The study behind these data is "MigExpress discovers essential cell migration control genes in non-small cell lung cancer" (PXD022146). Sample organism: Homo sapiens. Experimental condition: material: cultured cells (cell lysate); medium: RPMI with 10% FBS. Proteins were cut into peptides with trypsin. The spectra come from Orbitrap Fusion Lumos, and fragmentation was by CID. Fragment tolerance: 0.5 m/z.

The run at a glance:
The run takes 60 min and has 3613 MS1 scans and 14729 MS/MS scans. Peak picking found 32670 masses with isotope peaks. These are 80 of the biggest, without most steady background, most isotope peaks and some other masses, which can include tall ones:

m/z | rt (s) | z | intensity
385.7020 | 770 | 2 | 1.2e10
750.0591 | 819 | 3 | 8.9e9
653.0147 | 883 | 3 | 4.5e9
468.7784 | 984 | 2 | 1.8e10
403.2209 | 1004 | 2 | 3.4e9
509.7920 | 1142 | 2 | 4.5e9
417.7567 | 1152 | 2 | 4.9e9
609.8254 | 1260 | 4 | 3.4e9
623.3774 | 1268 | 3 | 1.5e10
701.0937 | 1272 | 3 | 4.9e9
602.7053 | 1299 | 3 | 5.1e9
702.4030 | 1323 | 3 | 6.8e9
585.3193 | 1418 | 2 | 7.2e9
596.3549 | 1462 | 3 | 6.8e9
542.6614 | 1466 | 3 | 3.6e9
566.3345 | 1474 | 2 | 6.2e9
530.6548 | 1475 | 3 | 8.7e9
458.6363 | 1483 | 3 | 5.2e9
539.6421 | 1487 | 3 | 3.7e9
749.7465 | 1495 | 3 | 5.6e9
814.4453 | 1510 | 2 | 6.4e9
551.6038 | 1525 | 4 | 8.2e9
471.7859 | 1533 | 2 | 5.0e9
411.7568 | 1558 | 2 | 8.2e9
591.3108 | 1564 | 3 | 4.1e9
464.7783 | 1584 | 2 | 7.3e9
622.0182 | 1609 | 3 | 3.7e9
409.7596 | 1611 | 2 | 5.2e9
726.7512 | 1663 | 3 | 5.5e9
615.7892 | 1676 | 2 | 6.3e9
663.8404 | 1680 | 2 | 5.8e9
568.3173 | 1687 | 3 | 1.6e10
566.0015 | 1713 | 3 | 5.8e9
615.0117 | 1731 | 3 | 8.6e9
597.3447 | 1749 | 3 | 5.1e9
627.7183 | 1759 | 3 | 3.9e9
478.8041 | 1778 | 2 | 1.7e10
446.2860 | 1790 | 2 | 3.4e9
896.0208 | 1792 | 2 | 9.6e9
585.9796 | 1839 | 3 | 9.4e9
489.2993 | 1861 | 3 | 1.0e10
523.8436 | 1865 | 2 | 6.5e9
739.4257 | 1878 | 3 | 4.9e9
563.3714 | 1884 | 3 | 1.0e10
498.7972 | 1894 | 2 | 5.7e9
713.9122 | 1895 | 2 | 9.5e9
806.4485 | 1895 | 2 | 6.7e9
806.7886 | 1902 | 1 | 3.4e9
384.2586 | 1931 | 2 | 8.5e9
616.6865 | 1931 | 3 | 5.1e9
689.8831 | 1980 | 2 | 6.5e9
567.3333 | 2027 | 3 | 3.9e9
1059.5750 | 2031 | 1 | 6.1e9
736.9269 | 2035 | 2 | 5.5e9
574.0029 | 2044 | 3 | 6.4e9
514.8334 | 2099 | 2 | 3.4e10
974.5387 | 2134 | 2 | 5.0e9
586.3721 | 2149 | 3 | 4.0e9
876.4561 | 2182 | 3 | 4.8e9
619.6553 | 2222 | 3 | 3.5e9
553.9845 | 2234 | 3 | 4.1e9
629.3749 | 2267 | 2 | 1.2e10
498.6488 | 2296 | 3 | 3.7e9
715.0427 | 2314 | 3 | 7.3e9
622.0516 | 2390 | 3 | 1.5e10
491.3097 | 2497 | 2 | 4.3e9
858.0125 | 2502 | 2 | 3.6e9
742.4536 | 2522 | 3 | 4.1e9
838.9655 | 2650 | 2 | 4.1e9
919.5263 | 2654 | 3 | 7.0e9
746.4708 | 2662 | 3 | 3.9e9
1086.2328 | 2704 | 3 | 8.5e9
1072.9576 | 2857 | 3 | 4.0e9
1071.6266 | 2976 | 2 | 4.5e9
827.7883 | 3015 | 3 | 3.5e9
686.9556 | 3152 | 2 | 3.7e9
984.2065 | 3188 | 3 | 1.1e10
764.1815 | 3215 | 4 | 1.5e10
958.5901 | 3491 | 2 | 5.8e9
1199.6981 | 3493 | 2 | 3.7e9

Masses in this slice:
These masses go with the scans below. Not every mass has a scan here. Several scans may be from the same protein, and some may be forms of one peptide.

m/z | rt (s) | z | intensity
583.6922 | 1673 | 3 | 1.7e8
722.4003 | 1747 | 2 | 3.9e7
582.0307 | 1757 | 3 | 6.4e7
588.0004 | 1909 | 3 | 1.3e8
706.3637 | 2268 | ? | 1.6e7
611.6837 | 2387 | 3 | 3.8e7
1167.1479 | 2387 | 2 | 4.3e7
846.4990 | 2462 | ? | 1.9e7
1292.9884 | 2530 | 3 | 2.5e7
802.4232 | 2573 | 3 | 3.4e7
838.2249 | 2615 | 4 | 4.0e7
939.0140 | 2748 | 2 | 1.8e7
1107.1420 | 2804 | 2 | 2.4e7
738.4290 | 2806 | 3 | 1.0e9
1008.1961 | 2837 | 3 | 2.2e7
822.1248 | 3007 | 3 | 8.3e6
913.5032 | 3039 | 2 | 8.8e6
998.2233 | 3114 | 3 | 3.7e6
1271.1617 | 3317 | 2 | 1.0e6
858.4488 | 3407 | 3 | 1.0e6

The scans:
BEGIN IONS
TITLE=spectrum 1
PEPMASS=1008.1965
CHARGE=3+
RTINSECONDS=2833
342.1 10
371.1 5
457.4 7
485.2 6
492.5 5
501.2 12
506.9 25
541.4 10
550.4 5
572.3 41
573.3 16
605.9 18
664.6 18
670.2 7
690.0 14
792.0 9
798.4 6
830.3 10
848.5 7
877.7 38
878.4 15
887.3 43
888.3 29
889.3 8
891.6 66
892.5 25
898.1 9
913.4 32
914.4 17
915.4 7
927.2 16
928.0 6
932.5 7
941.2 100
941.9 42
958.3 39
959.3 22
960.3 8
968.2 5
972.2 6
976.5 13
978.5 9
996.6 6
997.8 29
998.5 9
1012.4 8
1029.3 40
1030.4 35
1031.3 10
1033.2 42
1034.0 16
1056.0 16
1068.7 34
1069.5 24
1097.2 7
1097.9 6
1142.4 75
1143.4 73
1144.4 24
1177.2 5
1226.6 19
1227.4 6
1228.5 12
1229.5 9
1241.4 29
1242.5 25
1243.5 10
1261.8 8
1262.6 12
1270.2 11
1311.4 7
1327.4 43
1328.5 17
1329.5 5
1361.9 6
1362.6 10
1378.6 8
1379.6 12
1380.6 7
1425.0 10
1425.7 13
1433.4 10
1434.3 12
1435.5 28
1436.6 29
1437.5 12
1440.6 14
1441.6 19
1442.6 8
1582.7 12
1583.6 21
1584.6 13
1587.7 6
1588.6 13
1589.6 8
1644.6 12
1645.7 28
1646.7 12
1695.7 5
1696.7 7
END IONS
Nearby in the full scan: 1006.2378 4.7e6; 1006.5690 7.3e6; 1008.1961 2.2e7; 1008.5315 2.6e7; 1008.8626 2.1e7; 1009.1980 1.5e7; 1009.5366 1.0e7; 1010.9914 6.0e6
Assignment: (+229.16)-ATVAPEDVSEVIFGHVLAAGC(+57.02)GQNPVR - secure
Labelled peaks: 371.1 (y3); 485.2 (y4); 670.2 (y6); 830.3 (y7); 887.3 (y8); 958.3 (y9); 1029.3 (y10); 1142.4 (y11); 1241.4 (y12); 1378.6 (y13); 690.0 (y13^2); 1435.5 (y14); 1582.7 (y15); 792.0 (y15^2); 1695.7 (y16); 848.5 (y16^2); 898.1 (y17^2); 1056.0 (y20^2); 1226.6 (y23^2); 1261.8 (y24^2); 501.2 (b3); 572.3 (b4); 798.4 (b6); 913.4 (b7); 1012.4 (b8); 1228.5 (b10); 1440.6 (b12); 1587.7 (b13); 1644.6 (b14); 891.6 (b15^2); 941.2 (b16^2); 1033.2 (b18^2); 1068.7 (b19^2); 1097.2 (b20^2); 1425.0 (b26^2); 573.3 (b4+i); 888.3 (y8+i); 914.4 (b7+i); 959.3 (y9+i); 1229.5 (b10+i); 1242.5 (y12+i); 1436.6 (y14+i); 1696.7 (y16+i)

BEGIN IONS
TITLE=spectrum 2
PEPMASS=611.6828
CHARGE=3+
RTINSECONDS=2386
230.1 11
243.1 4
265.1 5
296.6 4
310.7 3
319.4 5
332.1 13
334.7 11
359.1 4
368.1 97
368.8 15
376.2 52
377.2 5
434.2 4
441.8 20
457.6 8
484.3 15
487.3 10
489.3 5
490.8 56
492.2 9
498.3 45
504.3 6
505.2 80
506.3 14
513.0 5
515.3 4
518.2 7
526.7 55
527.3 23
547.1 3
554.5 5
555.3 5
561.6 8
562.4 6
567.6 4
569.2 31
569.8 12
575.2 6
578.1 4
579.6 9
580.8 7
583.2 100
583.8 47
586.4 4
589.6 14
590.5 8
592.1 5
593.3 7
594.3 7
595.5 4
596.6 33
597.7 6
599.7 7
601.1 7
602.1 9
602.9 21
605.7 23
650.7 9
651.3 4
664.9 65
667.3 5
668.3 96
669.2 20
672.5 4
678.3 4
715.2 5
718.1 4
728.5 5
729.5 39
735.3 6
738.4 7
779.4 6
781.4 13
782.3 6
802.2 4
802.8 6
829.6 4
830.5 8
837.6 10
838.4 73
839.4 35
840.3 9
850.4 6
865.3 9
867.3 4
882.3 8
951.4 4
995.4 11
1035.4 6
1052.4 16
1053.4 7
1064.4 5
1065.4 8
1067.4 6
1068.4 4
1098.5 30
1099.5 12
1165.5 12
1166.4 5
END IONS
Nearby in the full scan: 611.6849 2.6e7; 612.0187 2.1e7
Assignment: (+229.16)-RFSDFLGLYEK(+229.16) - secure
Labelled peaks: 376.2 (y1); 505.2 (y2); 668.3 (y3); 334.7 (y3^2); 781.4 (y4); 838.4 (y5); 951.4 (y6); 1098.5 (y7); 650.7 (y9^2); 735.3 (b4); 368.1 (b4^2); 882.3 (b5); 441.8 (b5^2); 995.4 (b6); 498.3 (b6^2); 1052.4 (b7); 526.7 (b7^2); 1165.5 (b8); 583.2 (b8^2); 664.9 (b9^2); 729.5 (b10^2); 865.3 (b5-NH3); 605.7 (precursor-H2O^3); 377.2 (y1+i); 506.3 (y2+i); 669.2 (y3+i); 782.3 (y4+i); 839.4 (y5+i); 1053.4 (b7+i); 1099.5 (y7+i); 1166.4 (b8+i)

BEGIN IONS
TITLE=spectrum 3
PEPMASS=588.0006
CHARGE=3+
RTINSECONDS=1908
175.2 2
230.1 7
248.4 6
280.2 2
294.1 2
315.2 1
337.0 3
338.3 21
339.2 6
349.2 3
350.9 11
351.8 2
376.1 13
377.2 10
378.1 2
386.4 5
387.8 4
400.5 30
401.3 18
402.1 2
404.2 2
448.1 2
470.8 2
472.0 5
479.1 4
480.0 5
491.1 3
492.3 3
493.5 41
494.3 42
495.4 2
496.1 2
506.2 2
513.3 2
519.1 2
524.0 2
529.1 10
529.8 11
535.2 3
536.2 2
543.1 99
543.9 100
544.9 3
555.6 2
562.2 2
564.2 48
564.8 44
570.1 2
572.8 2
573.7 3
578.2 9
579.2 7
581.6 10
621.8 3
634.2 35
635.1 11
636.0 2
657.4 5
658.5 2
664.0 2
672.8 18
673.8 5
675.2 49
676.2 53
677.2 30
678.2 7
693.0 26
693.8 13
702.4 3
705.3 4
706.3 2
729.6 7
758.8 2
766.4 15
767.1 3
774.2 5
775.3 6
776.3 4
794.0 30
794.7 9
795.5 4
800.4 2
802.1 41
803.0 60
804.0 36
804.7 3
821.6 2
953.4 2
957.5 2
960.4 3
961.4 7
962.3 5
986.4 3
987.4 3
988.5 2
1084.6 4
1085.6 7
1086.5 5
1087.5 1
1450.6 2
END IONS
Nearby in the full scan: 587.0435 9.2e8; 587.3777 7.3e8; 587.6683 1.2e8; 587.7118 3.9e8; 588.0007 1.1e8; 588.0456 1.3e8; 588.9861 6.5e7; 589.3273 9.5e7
Assignment: (+229.16)-FWITPDPYHK(+229.16) - outside chance
Labelled peaks: 376.1 (y1); 513.3 (y2); 493.5 (y6^2); 400.5 (y8^3); 349.2 (a1); 543.9 (y7^2 or b7^2); 676.2 (y3 or b3)

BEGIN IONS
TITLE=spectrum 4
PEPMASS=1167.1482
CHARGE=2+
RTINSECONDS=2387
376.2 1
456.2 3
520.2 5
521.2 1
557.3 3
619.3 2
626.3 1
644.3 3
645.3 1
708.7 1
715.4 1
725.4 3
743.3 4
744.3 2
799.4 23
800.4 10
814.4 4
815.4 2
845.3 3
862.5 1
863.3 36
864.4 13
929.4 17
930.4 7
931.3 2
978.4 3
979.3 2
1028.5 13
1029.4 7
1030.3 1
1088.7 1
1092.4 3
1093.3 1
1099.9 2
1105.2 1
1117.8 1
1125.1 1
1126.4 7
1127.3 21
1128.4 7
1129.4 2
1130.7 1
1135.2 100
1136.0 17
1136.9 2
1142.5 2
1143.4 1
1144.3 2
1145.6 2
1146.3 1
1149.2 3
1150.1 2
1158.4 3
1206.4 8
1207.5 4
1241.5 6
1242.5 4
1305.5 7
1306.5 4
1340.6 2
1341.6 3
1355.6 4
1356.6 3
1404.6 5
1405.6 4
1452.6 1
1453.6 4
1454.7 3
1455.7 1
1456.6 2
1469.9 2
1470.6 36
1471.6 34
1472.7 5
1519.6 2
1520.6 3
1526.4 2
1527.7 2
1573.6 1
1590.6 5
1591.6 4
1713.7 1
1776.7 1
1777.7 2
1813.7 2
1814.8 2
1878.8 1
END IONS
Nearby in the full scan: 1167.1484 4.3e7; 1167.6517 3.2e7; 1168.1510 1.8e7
Assignment: (+229.16)-LITSVADVVNNDPM(+15.99)VGSK(+229.16) - secure
Labelled peaks: 520.2 (y3); 619.3 (y4); 863.3 (y6); 978.4 (y7); 1092.4 (y8); 1206.4 (y9); 1305.5 (y10); 1404.6 (y11); 1519.6 (y12); 1590.6 (y13); 456.2 (b2); 557.3 (b3); 644.3 (b4); 743.3 (b5); 814.4 (b6); 929.4 (b7); 1028.5 (b8); 1241.5 (b10); 1355.6 (b11); 1470.6 (b12); 725.4 (b5-H2O); 1453.6 (b12-NH3); 521.2 (y3+i); 645.3 (b4+i); 744.3 (b5+i); 815.4 (b6+i); 864.4 (y6+i); 930.4 (b7+i); 979.3 (y7+i); 1029.4 (b8+i); 1093.3 (y8+i); 1207.5 (y9+i); 1242.5 (b10+i); 1306.5 (y10+i); 1356.6 (b11+i); 1405.6 (y11+i); 1454.7 (b12-NH3+i); 1471.6 (b12+i); 1591.6 (y13+i)

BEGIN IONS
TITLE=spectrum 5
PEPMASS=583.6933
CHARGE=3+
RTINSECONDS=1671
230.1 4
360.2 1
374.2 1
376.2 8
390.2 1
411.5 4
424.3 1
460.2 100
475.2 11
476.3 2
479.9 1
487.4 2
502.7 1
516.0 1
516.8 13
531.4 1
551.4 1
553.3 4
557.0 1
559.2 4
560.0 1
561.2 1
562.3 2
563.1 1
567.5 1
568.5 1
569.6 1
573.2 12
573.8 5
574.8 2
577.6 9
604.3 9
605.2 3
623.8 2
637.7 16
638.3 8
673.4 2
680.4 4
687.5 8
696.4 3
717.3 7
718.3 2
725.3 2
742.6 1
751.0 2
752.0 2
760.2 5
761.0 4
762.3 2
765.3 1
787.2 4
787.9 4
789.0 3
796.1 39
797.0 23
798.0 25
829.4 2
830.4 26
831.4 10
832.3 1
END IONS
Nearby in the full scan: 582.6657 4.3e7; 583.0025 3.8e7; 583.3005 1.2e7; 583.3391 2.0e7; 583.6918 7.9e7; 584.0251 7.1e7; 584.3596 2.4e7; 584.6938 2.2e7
Assignment: (+229.16)-C(+57.02)K(+229.16)GDLLEVK(+229.16) - secure
Labelled peaks: 376.2 (y1); 475.2 (y2); 604.3 (y3); 717.3 (y4); 830.4 (y5); 680.4 (y8^2); 460.2 (b4^2); 516.8 (b5^2); 573.2 (b6^2); 637.7 (b7^2); 687.5 (b8^2); 577.6 (precursor-H2O^3); 476.3 (y2+i); 605.2 (y3+i); 718.3 (y4+i); 831.4 (y5+i)

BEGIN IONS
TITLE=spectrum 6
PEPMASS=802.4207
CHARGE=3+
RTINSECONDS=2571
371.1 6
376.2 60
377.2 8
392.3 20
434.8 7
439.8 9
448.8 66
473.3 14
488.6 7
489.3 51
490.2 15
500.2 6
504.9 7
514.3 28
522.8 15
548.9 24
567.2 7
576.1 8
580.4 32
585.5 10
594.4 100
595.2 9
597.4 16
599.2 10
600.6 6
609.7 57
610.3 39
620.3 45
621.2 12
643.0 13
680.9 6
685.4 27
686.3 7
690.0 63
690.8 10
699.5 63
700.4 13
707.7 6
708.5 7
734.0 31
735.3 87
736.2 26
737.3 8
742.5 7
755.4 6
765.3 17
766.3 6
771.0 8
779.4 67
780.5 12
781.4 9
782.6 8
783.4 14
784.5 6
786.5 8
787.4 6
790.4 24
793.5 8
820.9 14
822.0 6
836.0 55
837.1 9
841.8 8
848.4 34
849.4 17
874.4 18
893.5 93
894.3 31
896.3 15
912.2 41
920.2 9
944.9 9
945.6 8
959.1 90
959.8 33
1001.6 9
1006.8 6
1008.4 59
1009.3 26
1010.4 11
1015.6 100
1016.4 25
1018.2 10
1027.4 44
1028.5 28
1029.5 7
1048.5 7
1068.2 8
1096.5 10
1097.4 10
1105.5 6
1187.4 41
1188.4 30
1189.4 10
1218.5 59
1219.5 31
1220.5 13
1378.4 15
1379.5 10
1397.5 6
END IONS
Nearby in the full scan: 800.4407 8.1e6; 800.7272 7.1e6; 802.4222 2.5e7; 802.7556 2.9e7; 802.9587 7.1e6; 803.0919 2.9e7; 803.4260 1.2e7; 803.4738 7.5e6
Assignment: (+229.16)-SLHSELMC(+57.02)PIC(+57.02)LDMLK(+229.16) - secure
Labelled peaks: 376.2 (y1); 489.3 (y2); 620.3 (y3); 735.3 (y4); 848.4 (y5); 1008.4 (y6); 504.9 (y6^2); 1218.5 (y8); 609.7 (y8^2); 1378.4 (y9); 690.0 (y9^2); 920.2 (y13^2); 567.2 (b3); 783.4 (b5); 392.3 (b5^2); 896.3 (b6); 448.8 (b6^2); 1027.4 (b7); 514.3 (b7^2); 1187.4 (b8); 594.4 (b8^2); 643.0 (b9^2); 1397.5 (b10); 699.5 (b10^2); 779.4 (b11^2); 836.0 (b12^2); 893.5 (b13^2); 959.1 (b14^2); 1015.6 (b15^2); 680.9 (y9-H2O^2); 765.3 (b5-H2O); 377.2 (y1+i); 490.2 (y2+i); 621.2 (y3+i); 736.2 (y4+i); 766.3 (b5-H2O+i); 784.5 (b5+i); 849.4 (y5+i); 1009.3 (y6+i); 1028.5 (b7+i); 1188.4 (b8+i); 1219.5 (y8+i); 1379.5 (y9+i)

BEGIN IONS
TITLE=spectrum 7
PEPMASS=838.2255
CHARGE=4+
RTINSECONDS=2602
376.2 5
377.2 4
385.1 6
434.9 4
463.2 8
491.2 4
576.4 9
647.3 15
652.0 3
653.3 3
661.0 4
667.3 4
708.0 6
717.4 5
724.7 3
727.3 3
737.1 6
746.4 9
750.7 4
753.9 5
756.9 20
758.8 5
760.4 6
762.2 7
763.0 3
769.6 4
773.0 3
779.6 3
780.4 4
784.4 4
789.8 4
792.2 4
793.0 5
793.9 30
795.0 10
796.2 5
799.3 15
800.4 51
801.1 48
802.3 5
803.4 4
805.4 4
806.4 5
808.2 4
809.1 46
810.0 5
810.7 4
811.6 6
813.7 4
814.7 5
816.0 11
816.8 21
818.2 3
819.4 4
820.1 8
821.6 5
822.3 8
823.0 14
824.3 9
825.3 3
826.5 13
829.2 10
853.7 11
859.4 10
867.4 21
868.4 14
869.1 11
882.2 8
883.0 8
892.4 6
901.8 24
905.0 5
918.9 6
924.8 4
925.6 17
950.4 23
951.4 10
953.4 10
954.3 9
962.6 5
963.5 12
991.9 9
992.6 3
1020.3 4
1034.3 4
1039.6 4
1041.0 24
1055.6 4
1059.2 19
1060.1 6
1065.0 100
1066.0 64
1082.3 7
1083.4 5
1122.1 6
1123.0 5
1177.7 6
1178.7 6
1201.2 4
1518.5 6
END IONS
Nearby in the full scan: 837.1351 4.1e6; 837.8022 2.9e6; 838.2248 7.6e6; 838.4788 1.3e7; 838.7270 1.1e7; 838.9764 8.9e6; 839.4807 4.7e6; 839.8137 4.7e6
Assignment: (+229.16)-FNFGEEEFK(+229.16)FPPK(+229.16)DGFVALSK(+229.16) - secure
Labelled peaks: 376.2 (y1); 576.4 (y3); 647.3 (y4); 746.4 (y5); 950.4 (y7); 760.4 (y10^2); 809.1 (y11^2); 991.9 (y20^3); 491.2 (b2); 824.3 (b5); 953.4 (b6); 1082.3 (b7); 793.9 (b9^2); 867.4 (b10^2); 801.1 (b14^3); 869.1 (b16^3); 901.8 (b17^3); 925.6 (b18^3); 963.5 (b19^3); 806.4 (b5-H2O); 825.3 (b5+i); 951.4 (y7+i); 1083.4 (b7+i)

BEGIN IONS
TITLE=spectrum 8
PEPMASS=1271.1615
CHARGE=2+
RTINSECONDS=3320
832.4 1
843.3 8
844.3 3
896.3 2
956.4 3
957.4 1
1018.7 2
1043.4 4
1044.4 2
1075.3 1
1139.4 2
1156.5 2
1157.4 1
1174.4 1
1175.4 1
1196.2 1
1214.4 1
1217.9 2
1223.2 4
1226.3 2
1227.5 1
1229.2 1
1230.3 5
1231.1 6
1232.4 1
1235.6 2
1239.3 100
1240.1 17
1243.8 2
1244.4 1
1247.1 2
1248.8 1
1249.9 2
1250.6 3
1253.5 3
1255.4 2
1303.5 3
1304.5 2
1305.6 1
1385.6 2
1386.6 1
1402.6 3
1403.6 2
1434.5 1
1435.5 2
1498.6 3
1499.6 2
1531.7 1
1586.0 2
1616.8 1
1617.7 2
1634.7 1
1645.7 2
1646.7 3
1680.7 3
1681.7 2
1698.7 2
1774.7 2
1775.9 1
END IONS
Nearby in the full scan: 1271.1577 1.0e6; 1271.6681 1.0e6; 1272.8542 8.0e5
Assignment: (+229.16)-GM(+15.99)YGIENEVFLSLPC(+57.02)ILNAR - probable
Labelled peaks: 843.3 (y7); 956.4 (y8); 1043.4 (y9); 1156.5 (y10); 1303.5 (y11); 1402.6 (y12); 1498.6 (b11); 1698.7 (b13); 1680.7 (b13-H2O); 844.3 (y7+i); 957.4 (y8+i); 1044.4 (y9+i); 1157.4 (y10+i); 1304.5 (y11+i); 1403.6 (y12+i); 1499.6 (b11+i)

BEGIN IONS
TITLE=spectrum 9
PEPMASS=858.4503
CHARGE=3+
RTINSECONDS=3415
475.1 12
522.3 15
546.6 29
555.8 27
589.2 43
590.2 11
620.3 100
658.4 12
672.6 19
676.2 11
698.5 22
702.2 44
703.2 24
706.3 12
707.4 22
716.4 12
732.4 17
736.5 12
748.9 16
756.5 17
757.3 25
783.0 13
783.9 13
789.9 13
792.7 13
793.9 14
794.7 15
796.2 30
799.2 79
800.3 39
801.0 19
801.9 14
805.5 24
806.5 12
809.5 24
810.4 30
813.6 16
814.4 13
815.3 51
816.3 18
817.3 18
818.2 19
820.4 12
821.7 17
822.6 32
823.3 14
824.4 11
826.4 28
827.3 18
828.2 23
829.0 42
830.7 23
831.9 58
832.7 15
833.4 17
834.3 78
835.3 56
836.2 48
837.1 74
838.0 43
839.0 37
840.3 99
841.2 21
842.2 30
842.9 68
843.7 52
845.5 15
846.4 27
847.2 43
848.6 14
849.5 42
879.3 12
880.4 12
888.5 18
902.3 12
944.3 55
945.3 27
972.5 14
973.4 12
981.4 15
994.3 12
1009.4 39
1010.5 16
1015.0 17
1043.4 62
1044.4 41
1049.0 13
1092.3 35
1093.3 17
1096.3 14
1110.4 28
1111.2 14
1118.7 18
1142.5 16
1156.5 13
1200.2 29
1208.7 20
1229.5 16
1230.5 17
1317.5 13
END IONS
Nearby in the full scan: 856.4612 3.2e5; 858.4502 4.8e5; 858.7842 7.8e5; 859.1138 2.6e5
Assignment: (+229.16)-YGFSDPLTFSSVVELINHYR - secure
Labelled peaks: 475.1 (y3); 589.2 (y4); 702.2 (y5); 944.3 (y7); 1043.4 (y8); 1142.5 (y9); 1229.5 (y10); 732.4 (y12^2); 783.0 (y13^2); 799.2 (b5); 1009.4 (b7); 1110.4 (b8); 716.4 (b11^2); 1118.7 (b18^2); 1200.2 (b19^2); 981.4 (a7); 522.3 (y8^2 or y13^3); 815.3 (y6 or b13^2); 590.2 (y4+i); 703.2 (y5+i); 800.3 (b5+i); 1010.5 (b7+i); 1044.4 (y8+i); 1111.2 (b8+i)

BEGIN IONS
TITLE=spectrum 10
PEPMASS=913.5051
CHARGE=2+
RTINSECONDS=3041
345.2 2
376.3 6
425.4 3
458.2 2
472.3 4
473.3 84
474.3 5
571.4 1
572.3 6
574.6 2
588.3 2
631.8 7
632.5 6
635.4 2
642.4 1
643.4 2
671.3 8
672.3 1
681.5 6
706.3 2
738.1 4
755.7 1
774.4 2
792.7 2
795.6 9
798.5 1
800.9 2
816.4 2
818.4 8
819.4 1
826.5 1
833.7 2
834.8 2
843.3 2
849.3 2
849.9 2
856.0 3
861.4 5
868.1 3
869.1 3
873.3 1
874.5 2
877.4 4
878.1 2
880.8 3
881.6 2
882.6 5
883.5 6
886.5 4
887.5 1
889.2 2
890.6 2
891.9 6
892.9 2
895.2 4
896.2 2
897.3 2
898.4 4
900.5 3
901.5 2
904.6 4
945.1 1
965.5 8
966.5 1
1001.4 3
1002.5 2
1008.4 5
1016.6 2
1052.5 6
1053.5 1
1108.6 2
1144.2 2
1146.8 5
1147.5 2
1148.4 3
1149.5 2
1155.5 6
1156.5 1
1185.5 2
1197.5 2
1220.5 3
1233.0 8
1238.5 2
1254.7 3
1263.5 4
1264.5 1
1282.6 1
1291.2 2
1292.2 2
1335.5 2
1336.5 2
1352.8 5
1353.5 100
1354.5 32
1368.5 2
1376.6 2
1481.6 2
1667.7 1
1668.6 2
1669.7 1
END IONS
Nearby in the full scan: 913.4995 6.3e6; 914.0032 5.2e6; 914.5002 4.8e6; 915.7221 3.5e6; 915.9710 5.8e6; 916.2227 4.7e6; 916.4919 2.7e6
Assignment: (+229.16)-DLNVFFSWDPK(+229.16) - secure
Labelled peaks: 376.3 (y1); 473.3 (y2); 588.3 (y3); 774.4 (y4); 861.4 (y5); 1008.4 (y6); 1155.5 (y7); 1254.7 (y8); 345.2 (b1); 572.3 (b3); 671.3 (b4); 818.4 (b5); 965.5 (b6); 1052.5 (b7); 1353.5 (b9); 843.3 (y5-H2O); 1220.5 (b8-H2O); 1336.5 (b9-NH3); 643.4 (a4); 904.6 (precursor-H2O^2); 474.3 (y2+i); 672.3 (b4+i); 819.4 (b5+i); 966.5 (b6+i); 1053.5 (b7+i); 1156.5 (y7+i); 1354.5 (b9+i)

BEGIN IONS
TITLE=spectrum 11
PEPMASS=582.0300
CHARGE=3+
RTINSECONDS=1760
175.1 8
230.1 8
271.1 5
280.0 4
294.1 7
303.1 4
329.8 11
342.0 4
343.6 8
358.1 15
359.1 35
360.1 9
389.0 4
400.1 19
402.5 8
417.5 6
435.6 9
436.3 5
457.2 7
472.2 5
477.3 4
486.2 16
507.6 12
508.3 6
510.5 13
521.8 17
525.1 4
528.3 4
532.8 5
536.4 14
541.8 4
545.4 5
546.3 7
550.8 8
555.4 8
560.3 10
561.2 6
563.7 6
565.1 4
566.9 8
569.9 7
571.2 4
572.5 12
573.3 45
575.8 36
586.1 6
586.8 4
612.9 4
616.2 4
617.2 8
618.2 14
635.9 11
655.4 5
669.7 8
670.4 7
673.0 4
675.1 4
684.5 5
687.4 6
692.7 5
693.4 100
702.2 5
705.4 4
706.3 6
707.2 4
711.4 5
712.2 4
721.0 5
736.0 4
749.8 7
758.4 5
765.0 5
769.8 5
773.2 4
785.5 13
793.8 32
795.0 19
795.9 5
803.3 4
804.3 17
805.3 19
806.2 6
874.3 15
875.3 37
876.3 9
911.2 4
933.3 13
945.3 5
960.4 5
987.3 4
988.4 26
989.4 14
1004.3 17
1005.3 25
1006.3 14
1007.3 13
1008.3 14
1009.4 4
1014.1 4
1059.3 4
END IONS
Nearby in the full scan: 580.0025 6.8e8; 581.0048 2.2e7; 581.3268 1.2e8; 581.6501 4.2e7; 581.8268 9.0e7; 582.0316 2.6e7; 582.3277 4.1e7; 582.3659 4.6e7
Assignment: (+229.16)-K(+229.16)VLATAEVDLAR - secure
Labelled peaks: 175.1 (y1); 359.1 (y3); 573.3 (y5); 702.2 (y6); 773.2 (y7); 874.3 (y8); 945.3 (y9); 400.1 (b3^2); 486.2 (b5^2); 521.8 (b6^2); 635.9 (b8^2); 693.4 (b9^2); 785.5 (b11^2); 555.4 (y5-H2O); 575.8 (precursor-H2O^3); 360.1 (y3+i)

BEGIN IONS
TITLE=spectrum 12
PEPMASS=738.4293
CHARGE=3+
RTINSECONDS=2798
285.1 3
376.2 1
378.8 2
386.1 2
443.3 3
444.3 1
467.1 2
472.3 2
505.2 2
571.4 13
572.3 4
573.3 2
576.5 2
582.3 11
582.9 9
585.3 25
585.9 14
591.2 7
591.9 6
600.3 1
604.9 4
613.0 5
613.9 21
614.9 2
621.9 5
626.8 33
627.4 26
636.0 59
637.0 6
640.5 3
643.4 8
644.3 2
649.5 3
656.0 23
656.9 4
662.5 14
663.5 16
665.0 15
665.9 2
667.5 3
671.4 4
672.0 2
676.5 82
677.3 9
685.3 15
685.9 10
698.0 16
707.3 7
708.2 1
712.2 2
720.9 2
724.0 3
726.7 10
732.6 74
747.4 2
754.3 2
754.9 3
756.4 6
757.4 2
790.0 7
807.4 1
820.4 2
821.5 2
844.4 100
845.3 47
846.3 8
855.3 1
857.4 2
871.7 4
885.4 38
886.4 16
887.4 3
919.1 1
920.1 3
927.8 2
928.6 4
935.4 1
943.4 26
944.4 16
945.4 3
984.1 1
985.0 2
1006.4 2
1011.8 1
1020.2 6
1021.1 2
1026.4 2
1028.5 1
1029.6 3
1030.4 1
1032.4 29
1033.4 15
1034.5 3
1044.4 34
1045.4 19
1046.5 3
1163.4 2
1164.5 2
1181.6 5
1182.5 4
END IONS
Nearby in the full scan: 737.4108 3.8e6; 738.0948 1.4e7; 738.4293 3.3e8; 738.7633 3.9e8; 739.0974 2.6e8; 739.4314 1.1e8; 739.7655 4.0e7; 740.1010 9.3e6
Assignment: (+229.16)-TLQALEFHTVPFQLLAR - secure
Labelled peaks: 844.4 (y7); 943.4 (y8); 1044.4 (y9); 1181.6 (y10); 591.2 (y10^2); 665.0 (y11^2); 643.4 (b4); 756.4 (b5); 1032.4 (b7); 585.3 (b8^2); 636.0 (b9^2); 685.3 (b10^2); 626.8 (b9-H2O^2); 676.5 (b10-H2O^2); 582.3 (y5-H2O or y10-H2O^2); 885.4 (b6 or y15^2); 732.6 (precursor-H2O^3); 644.3 (b4+i); 757.4 (b5+i); 845.3 (y7+i); 944.4 (y8+i); 1033.4 (b7+i); 1045.4 (y9+i); 1182.5 (y10+i)

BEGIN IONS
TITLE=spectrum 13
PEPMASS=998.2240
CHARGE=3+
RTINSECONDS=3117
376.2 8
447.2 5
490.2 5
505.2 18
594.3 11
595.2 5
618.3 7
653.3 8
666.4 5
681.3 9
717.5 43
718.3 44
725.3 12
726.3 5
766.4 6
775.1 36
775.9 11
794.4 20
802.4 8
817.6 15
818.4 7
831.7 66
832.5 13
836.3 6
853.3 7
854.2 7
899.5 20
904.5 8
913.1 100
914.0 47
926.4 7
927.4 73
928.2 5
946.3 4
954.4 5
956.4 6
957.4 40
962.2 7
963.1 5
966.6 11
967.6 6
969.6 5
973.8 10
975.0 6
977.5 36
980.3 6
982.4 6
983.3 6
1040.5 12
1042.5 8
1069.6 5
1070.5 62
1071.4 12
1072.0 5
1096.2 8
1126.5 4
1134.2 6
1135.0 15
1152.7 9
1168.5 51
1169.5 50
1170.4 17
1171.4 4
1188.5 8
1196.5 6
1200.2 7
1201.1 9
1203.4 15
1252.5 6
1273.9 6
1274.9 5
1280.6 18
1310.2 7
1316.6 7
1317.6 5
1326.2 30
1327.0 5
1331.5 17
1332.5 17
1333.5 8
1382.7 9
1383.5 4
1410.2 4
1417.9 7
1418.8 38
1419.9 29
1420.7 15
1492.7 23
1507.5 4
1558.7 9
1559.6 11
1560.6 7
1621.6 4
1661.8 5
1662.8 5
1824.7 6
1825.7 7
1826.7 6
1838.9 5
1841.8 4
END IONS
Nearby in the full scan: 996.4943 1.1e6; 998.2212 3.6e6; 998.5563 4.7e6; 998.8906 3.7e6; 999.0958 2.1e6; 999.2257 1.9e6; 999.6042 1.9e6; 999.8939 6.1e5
Assignment: (+229.16)-IFQALC(+57.02)K(+229.16)DNIYPAFQMFAK(+229.16) - secure
Labelled peaks: 376.2 (y1); 447.2 (y2); 594.3 (y3); 725.3 (y4); 1168.5 (y8); 1331.5 (y9); 666.4 (y9^2); 1558.7 (y11); 1096.2 (y14^2); 1152.7 (y15^2); 1188.5 (y16^2); 490.2 (b2); 618.3 (b3); 802.4 (b5); 718.3 (b8^2); 775.1 (b9^2); 1661.8 (b10); 831.7 (b10^2); 913.1 (b11^2); 1070.5 (b14^2); 1135.0 (b15^2); 1200.2 (b16^2); 1273.9 (b17^2); 595.2 (y3+i); 726.3 (y4+i); 1332.5 (y9+i); 1662.8 (b10+i)

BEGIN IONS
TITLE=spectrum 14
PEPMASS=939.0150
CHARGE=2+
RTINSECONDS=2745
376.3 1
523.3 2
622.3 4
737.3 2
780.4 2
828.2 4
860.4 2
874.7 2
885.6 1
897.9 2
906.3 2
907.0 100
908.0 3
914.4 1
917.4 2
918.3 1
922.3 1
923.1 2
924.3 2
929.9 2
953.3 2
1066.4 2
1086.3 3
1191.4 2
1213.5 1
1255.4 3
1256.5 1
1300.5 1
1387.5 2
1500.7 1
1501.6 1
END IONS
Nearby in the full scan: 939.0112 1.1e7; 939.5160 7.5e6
Assignment: (+229.16)-M(+15.99)LSSFLSEDVFK(+229.16) - probable
Labelled peaks: 622.3 (y3); 737.3 (y4); 1066.4 (y7); 1255.4 (b9); 906.3 (b6-H2O); 1256.5 (b9+i)

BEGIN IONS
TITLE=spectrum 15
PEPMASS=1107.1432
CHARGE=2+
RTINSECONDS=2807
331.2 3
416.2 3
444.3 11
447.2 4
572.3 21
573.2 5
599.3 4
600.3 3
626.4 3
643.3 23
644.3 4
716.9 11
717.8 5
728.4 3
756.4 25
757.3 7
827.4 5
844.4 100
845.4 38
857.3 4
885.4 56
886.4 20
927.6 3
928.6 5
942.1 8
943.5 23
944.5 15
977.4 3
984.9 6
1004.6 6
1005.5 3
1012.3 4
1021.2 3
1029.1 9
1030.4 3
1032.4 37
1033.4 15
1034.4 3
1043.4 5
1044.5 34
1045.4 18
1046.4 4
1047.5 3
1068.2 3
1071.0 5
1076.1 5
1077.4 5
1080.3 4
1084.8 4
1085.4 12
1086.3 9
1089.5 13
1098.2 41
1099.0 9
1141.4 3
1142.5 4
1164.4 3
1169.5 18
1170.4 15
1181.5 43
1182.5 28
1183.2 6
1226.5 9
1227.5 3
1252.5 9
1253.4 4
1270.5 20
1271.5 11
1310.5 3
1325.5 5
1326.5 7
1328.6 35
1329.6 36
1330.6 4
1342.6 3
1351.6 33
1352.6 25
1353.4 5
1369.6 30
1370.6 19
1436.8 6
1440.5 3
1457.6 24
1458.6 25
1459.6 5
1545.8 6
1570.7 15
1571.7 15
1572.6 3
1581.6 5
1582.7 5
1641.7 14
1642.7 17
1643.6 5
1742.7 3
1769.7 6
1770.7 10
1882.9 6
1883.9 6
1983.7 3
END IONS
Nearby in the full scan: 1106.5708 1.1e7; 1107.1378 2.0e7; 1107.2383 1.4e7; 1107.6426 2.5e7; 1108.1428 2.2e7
Same neutral mass as scan 12, in a different charge state and at about the same time. Shared peaks include that scan's b4, b5, b7, y7, y8, y9 and y10.
Assignment: (+229.16)-TLQALEFHTVPFQLLAR - secure
Labelled peaks: 844.4 (y7); 943.5 (y8); 1044.5 (y9); 1181.5 (y10); 1328.6 (y11); 1457.6 (y12); 1570.7 (y13); 1641.7 (y14); 1882.9 (y16); 942.1 (y16^2); 331.2 (b1); 444.3 (b2); 572.3 (b3); 643.3 (b4); 756.4 (b5); 885.4 (b6); 1032.4 (b7); 1169.5 (b8); 1270.5 (b9); 1369.6 (b10); 827.4 (y7-NH3); 1164.4 (y10-NH3); 1310.5 (y11-H2O); 1440.5 (y12-NH3); 1252.5 (b9-H2O); 1351.6 (b10-H2O); 416.2 (a2); 728.4 (a5); 857.3 (a6); 1004.6 (a7); 1098.2 (precursor-H2O^2); 573.2 (b3+i); 644.3 (b4+i); 757.3 (b5+i); 845.4 (y7+i); 886.4 (b6+i); 944.5 (y8+i); 1033.4 (b7+i); 1045.4 (y9+i); 1170.4 (b8+i); 1182.5 (y10+i); 1253.4 (b9-H2O+i); 1271.5 (b9+i); 1329.6 (y11+i); 1352.6 (b10-H2O+i); 1370.6 (b10+i); 1458.6 (y12+i); 1571.7 (y13+i); 1642.7 (y14+i); 1883.9 (y16+i)

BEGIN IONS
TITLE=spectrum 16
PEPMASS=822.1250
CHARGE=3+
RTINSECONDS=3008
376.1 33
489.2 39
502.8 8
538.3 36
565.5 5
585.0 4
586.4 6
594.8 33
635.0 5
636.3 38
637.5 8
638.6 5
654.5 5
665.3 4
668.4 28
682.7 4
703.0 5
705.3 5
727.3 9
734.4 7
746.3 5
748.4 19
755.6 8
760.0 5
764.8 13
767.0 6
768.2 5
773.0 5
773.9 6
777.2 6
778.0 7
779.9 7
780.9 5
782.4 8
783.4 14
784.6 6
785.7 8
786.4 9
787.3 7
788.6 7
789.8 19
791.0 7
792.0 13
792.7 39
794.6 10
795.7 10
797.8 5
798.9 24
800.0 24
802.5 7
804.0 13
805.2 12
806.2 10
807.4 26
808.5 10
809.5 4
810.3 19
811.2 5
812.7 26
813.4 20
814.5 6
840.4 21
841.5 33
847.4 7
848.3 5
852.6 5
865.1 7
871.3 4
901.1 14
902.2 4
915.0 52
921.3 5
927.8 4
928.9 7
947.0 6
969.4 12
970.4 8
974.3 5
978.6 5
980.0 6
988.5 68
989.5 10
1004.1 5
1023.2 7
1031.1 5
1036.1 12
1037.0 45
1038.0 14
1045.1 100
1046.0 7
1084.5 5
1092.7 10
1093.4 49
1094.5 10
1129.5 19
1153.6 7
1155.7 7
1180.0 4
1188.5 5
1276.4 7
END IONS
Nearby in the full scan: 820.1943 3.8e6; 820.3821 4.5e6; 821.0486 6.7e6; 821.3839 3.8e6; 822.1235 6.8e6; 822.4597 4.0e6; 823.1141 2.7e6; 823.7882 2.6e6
Assignment: (+229.16)-IHNAPELALFC(+57.02)EGFFLK(+229.16) - secure
Labelled peaks: 376.1 (y1); 489.2 (y2); 636.3 (y3); 783.4 (y4); 840.4 (y5); 969.4 (y6); 1129.5 (y7); 665.3 (b4); 538.3 (b8^2); 594.8 (b9^2); 668.4 (b10^2); 748.4 (b11^2); 812.7 (b12^2); 841.5 (b13^2); 915.0 (b14^2); 988.5 (b15^2); 1045.1 (b16^2); 804.0 (b12-H2O^2); 1036.1 (b16-H2O^2); 637.5 (y3+i); 970.4 (y6+i)

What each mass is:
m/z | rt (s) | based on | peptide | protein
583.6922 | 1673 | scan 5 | (+229.16)-C(+57.02)K(+229.16)GDLLEVK(+229.16) | NAA25
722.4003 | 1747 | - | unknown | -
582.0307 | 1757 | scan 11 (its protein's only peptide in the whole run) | (+229.16)-K(+229.16)VLATAEVDLAR | EHBP1L1 (rests on one peptide)
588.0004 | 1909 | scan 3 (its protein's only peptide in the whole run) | (+229.16)-FWITPDPYHK(+229.16) (only a guess) | MDGA2, if the peptide is right (rests on one peptide)
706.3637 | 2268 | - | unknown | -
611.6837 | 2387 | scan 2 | (+229.16)-RFSDFLGLYEK(+229.16) | SNX1
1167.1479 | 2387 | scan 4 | (+229.16)-LITSVADVVNNDPM(+15.99)VGSK(+229.16) | PYGL
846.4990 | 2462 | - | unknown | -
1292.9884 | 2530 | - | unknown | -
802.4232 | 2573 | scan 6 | (+229.16)-SLHSELMC(+57.02)PIC(+57.02)LDMLK(+229.16) | RING1 (or a close relative)
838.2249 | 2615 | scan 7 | (+229.16)-FNFGEEEFK(+229.16)FPPK(+229.16)DGFVALSK(+229.16) | DDX1
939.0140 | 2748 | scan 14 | (+229.16)-M(+15.99)LSSFLSEDVFK(+229.16) | ANPEP
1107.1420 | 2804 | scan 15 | (+229.16)-TLQALEFHTVPFQLLAR | LGALS3BP
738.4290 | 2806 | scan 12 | (+229.16)-TLQALEFHTVPFQLLAR | LGALS3BP
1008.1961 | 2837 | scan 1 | (+229.16)-ATVAPEDVSEVIFGHVLAAGC(+57.02)GQNPVR | ACAT2
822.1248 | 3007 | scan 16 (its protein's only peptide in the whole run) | (+229.16)-IHNAPELALFC(+57.02)EGFFLK(+229.16) | ABTB2 (rests on one peptide)
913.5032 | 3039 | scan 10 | (+229.16)-DLNVFFSWDPK(+229.16) | NAA25
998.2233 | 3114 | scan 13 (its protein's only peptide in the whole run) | (+229.16)-IFQALC(+57.02)K(+229.16)DNIYPAFQMFAK(+229.16) | SLC12A2 (rests on one peptide)
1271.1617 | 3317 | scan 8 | (+229.16)-GM(+15.99)YGIENEVFLSLPC(+57.02)ILNAR | LDHB
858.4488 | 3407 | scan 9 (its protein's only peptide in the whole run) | (+229.16)-YGFSDPLTFSSVVELINHYR | PIK3R1 (rests on one peptide)

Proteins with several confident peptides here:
- Scans 5 and 10: 2 peptides of N-alpha-acetyltransferase 25, NatB auxiliary subunit (NAA25, Q14CX7). These scans cover residues 657-667 and 819-827 of its 972 residues.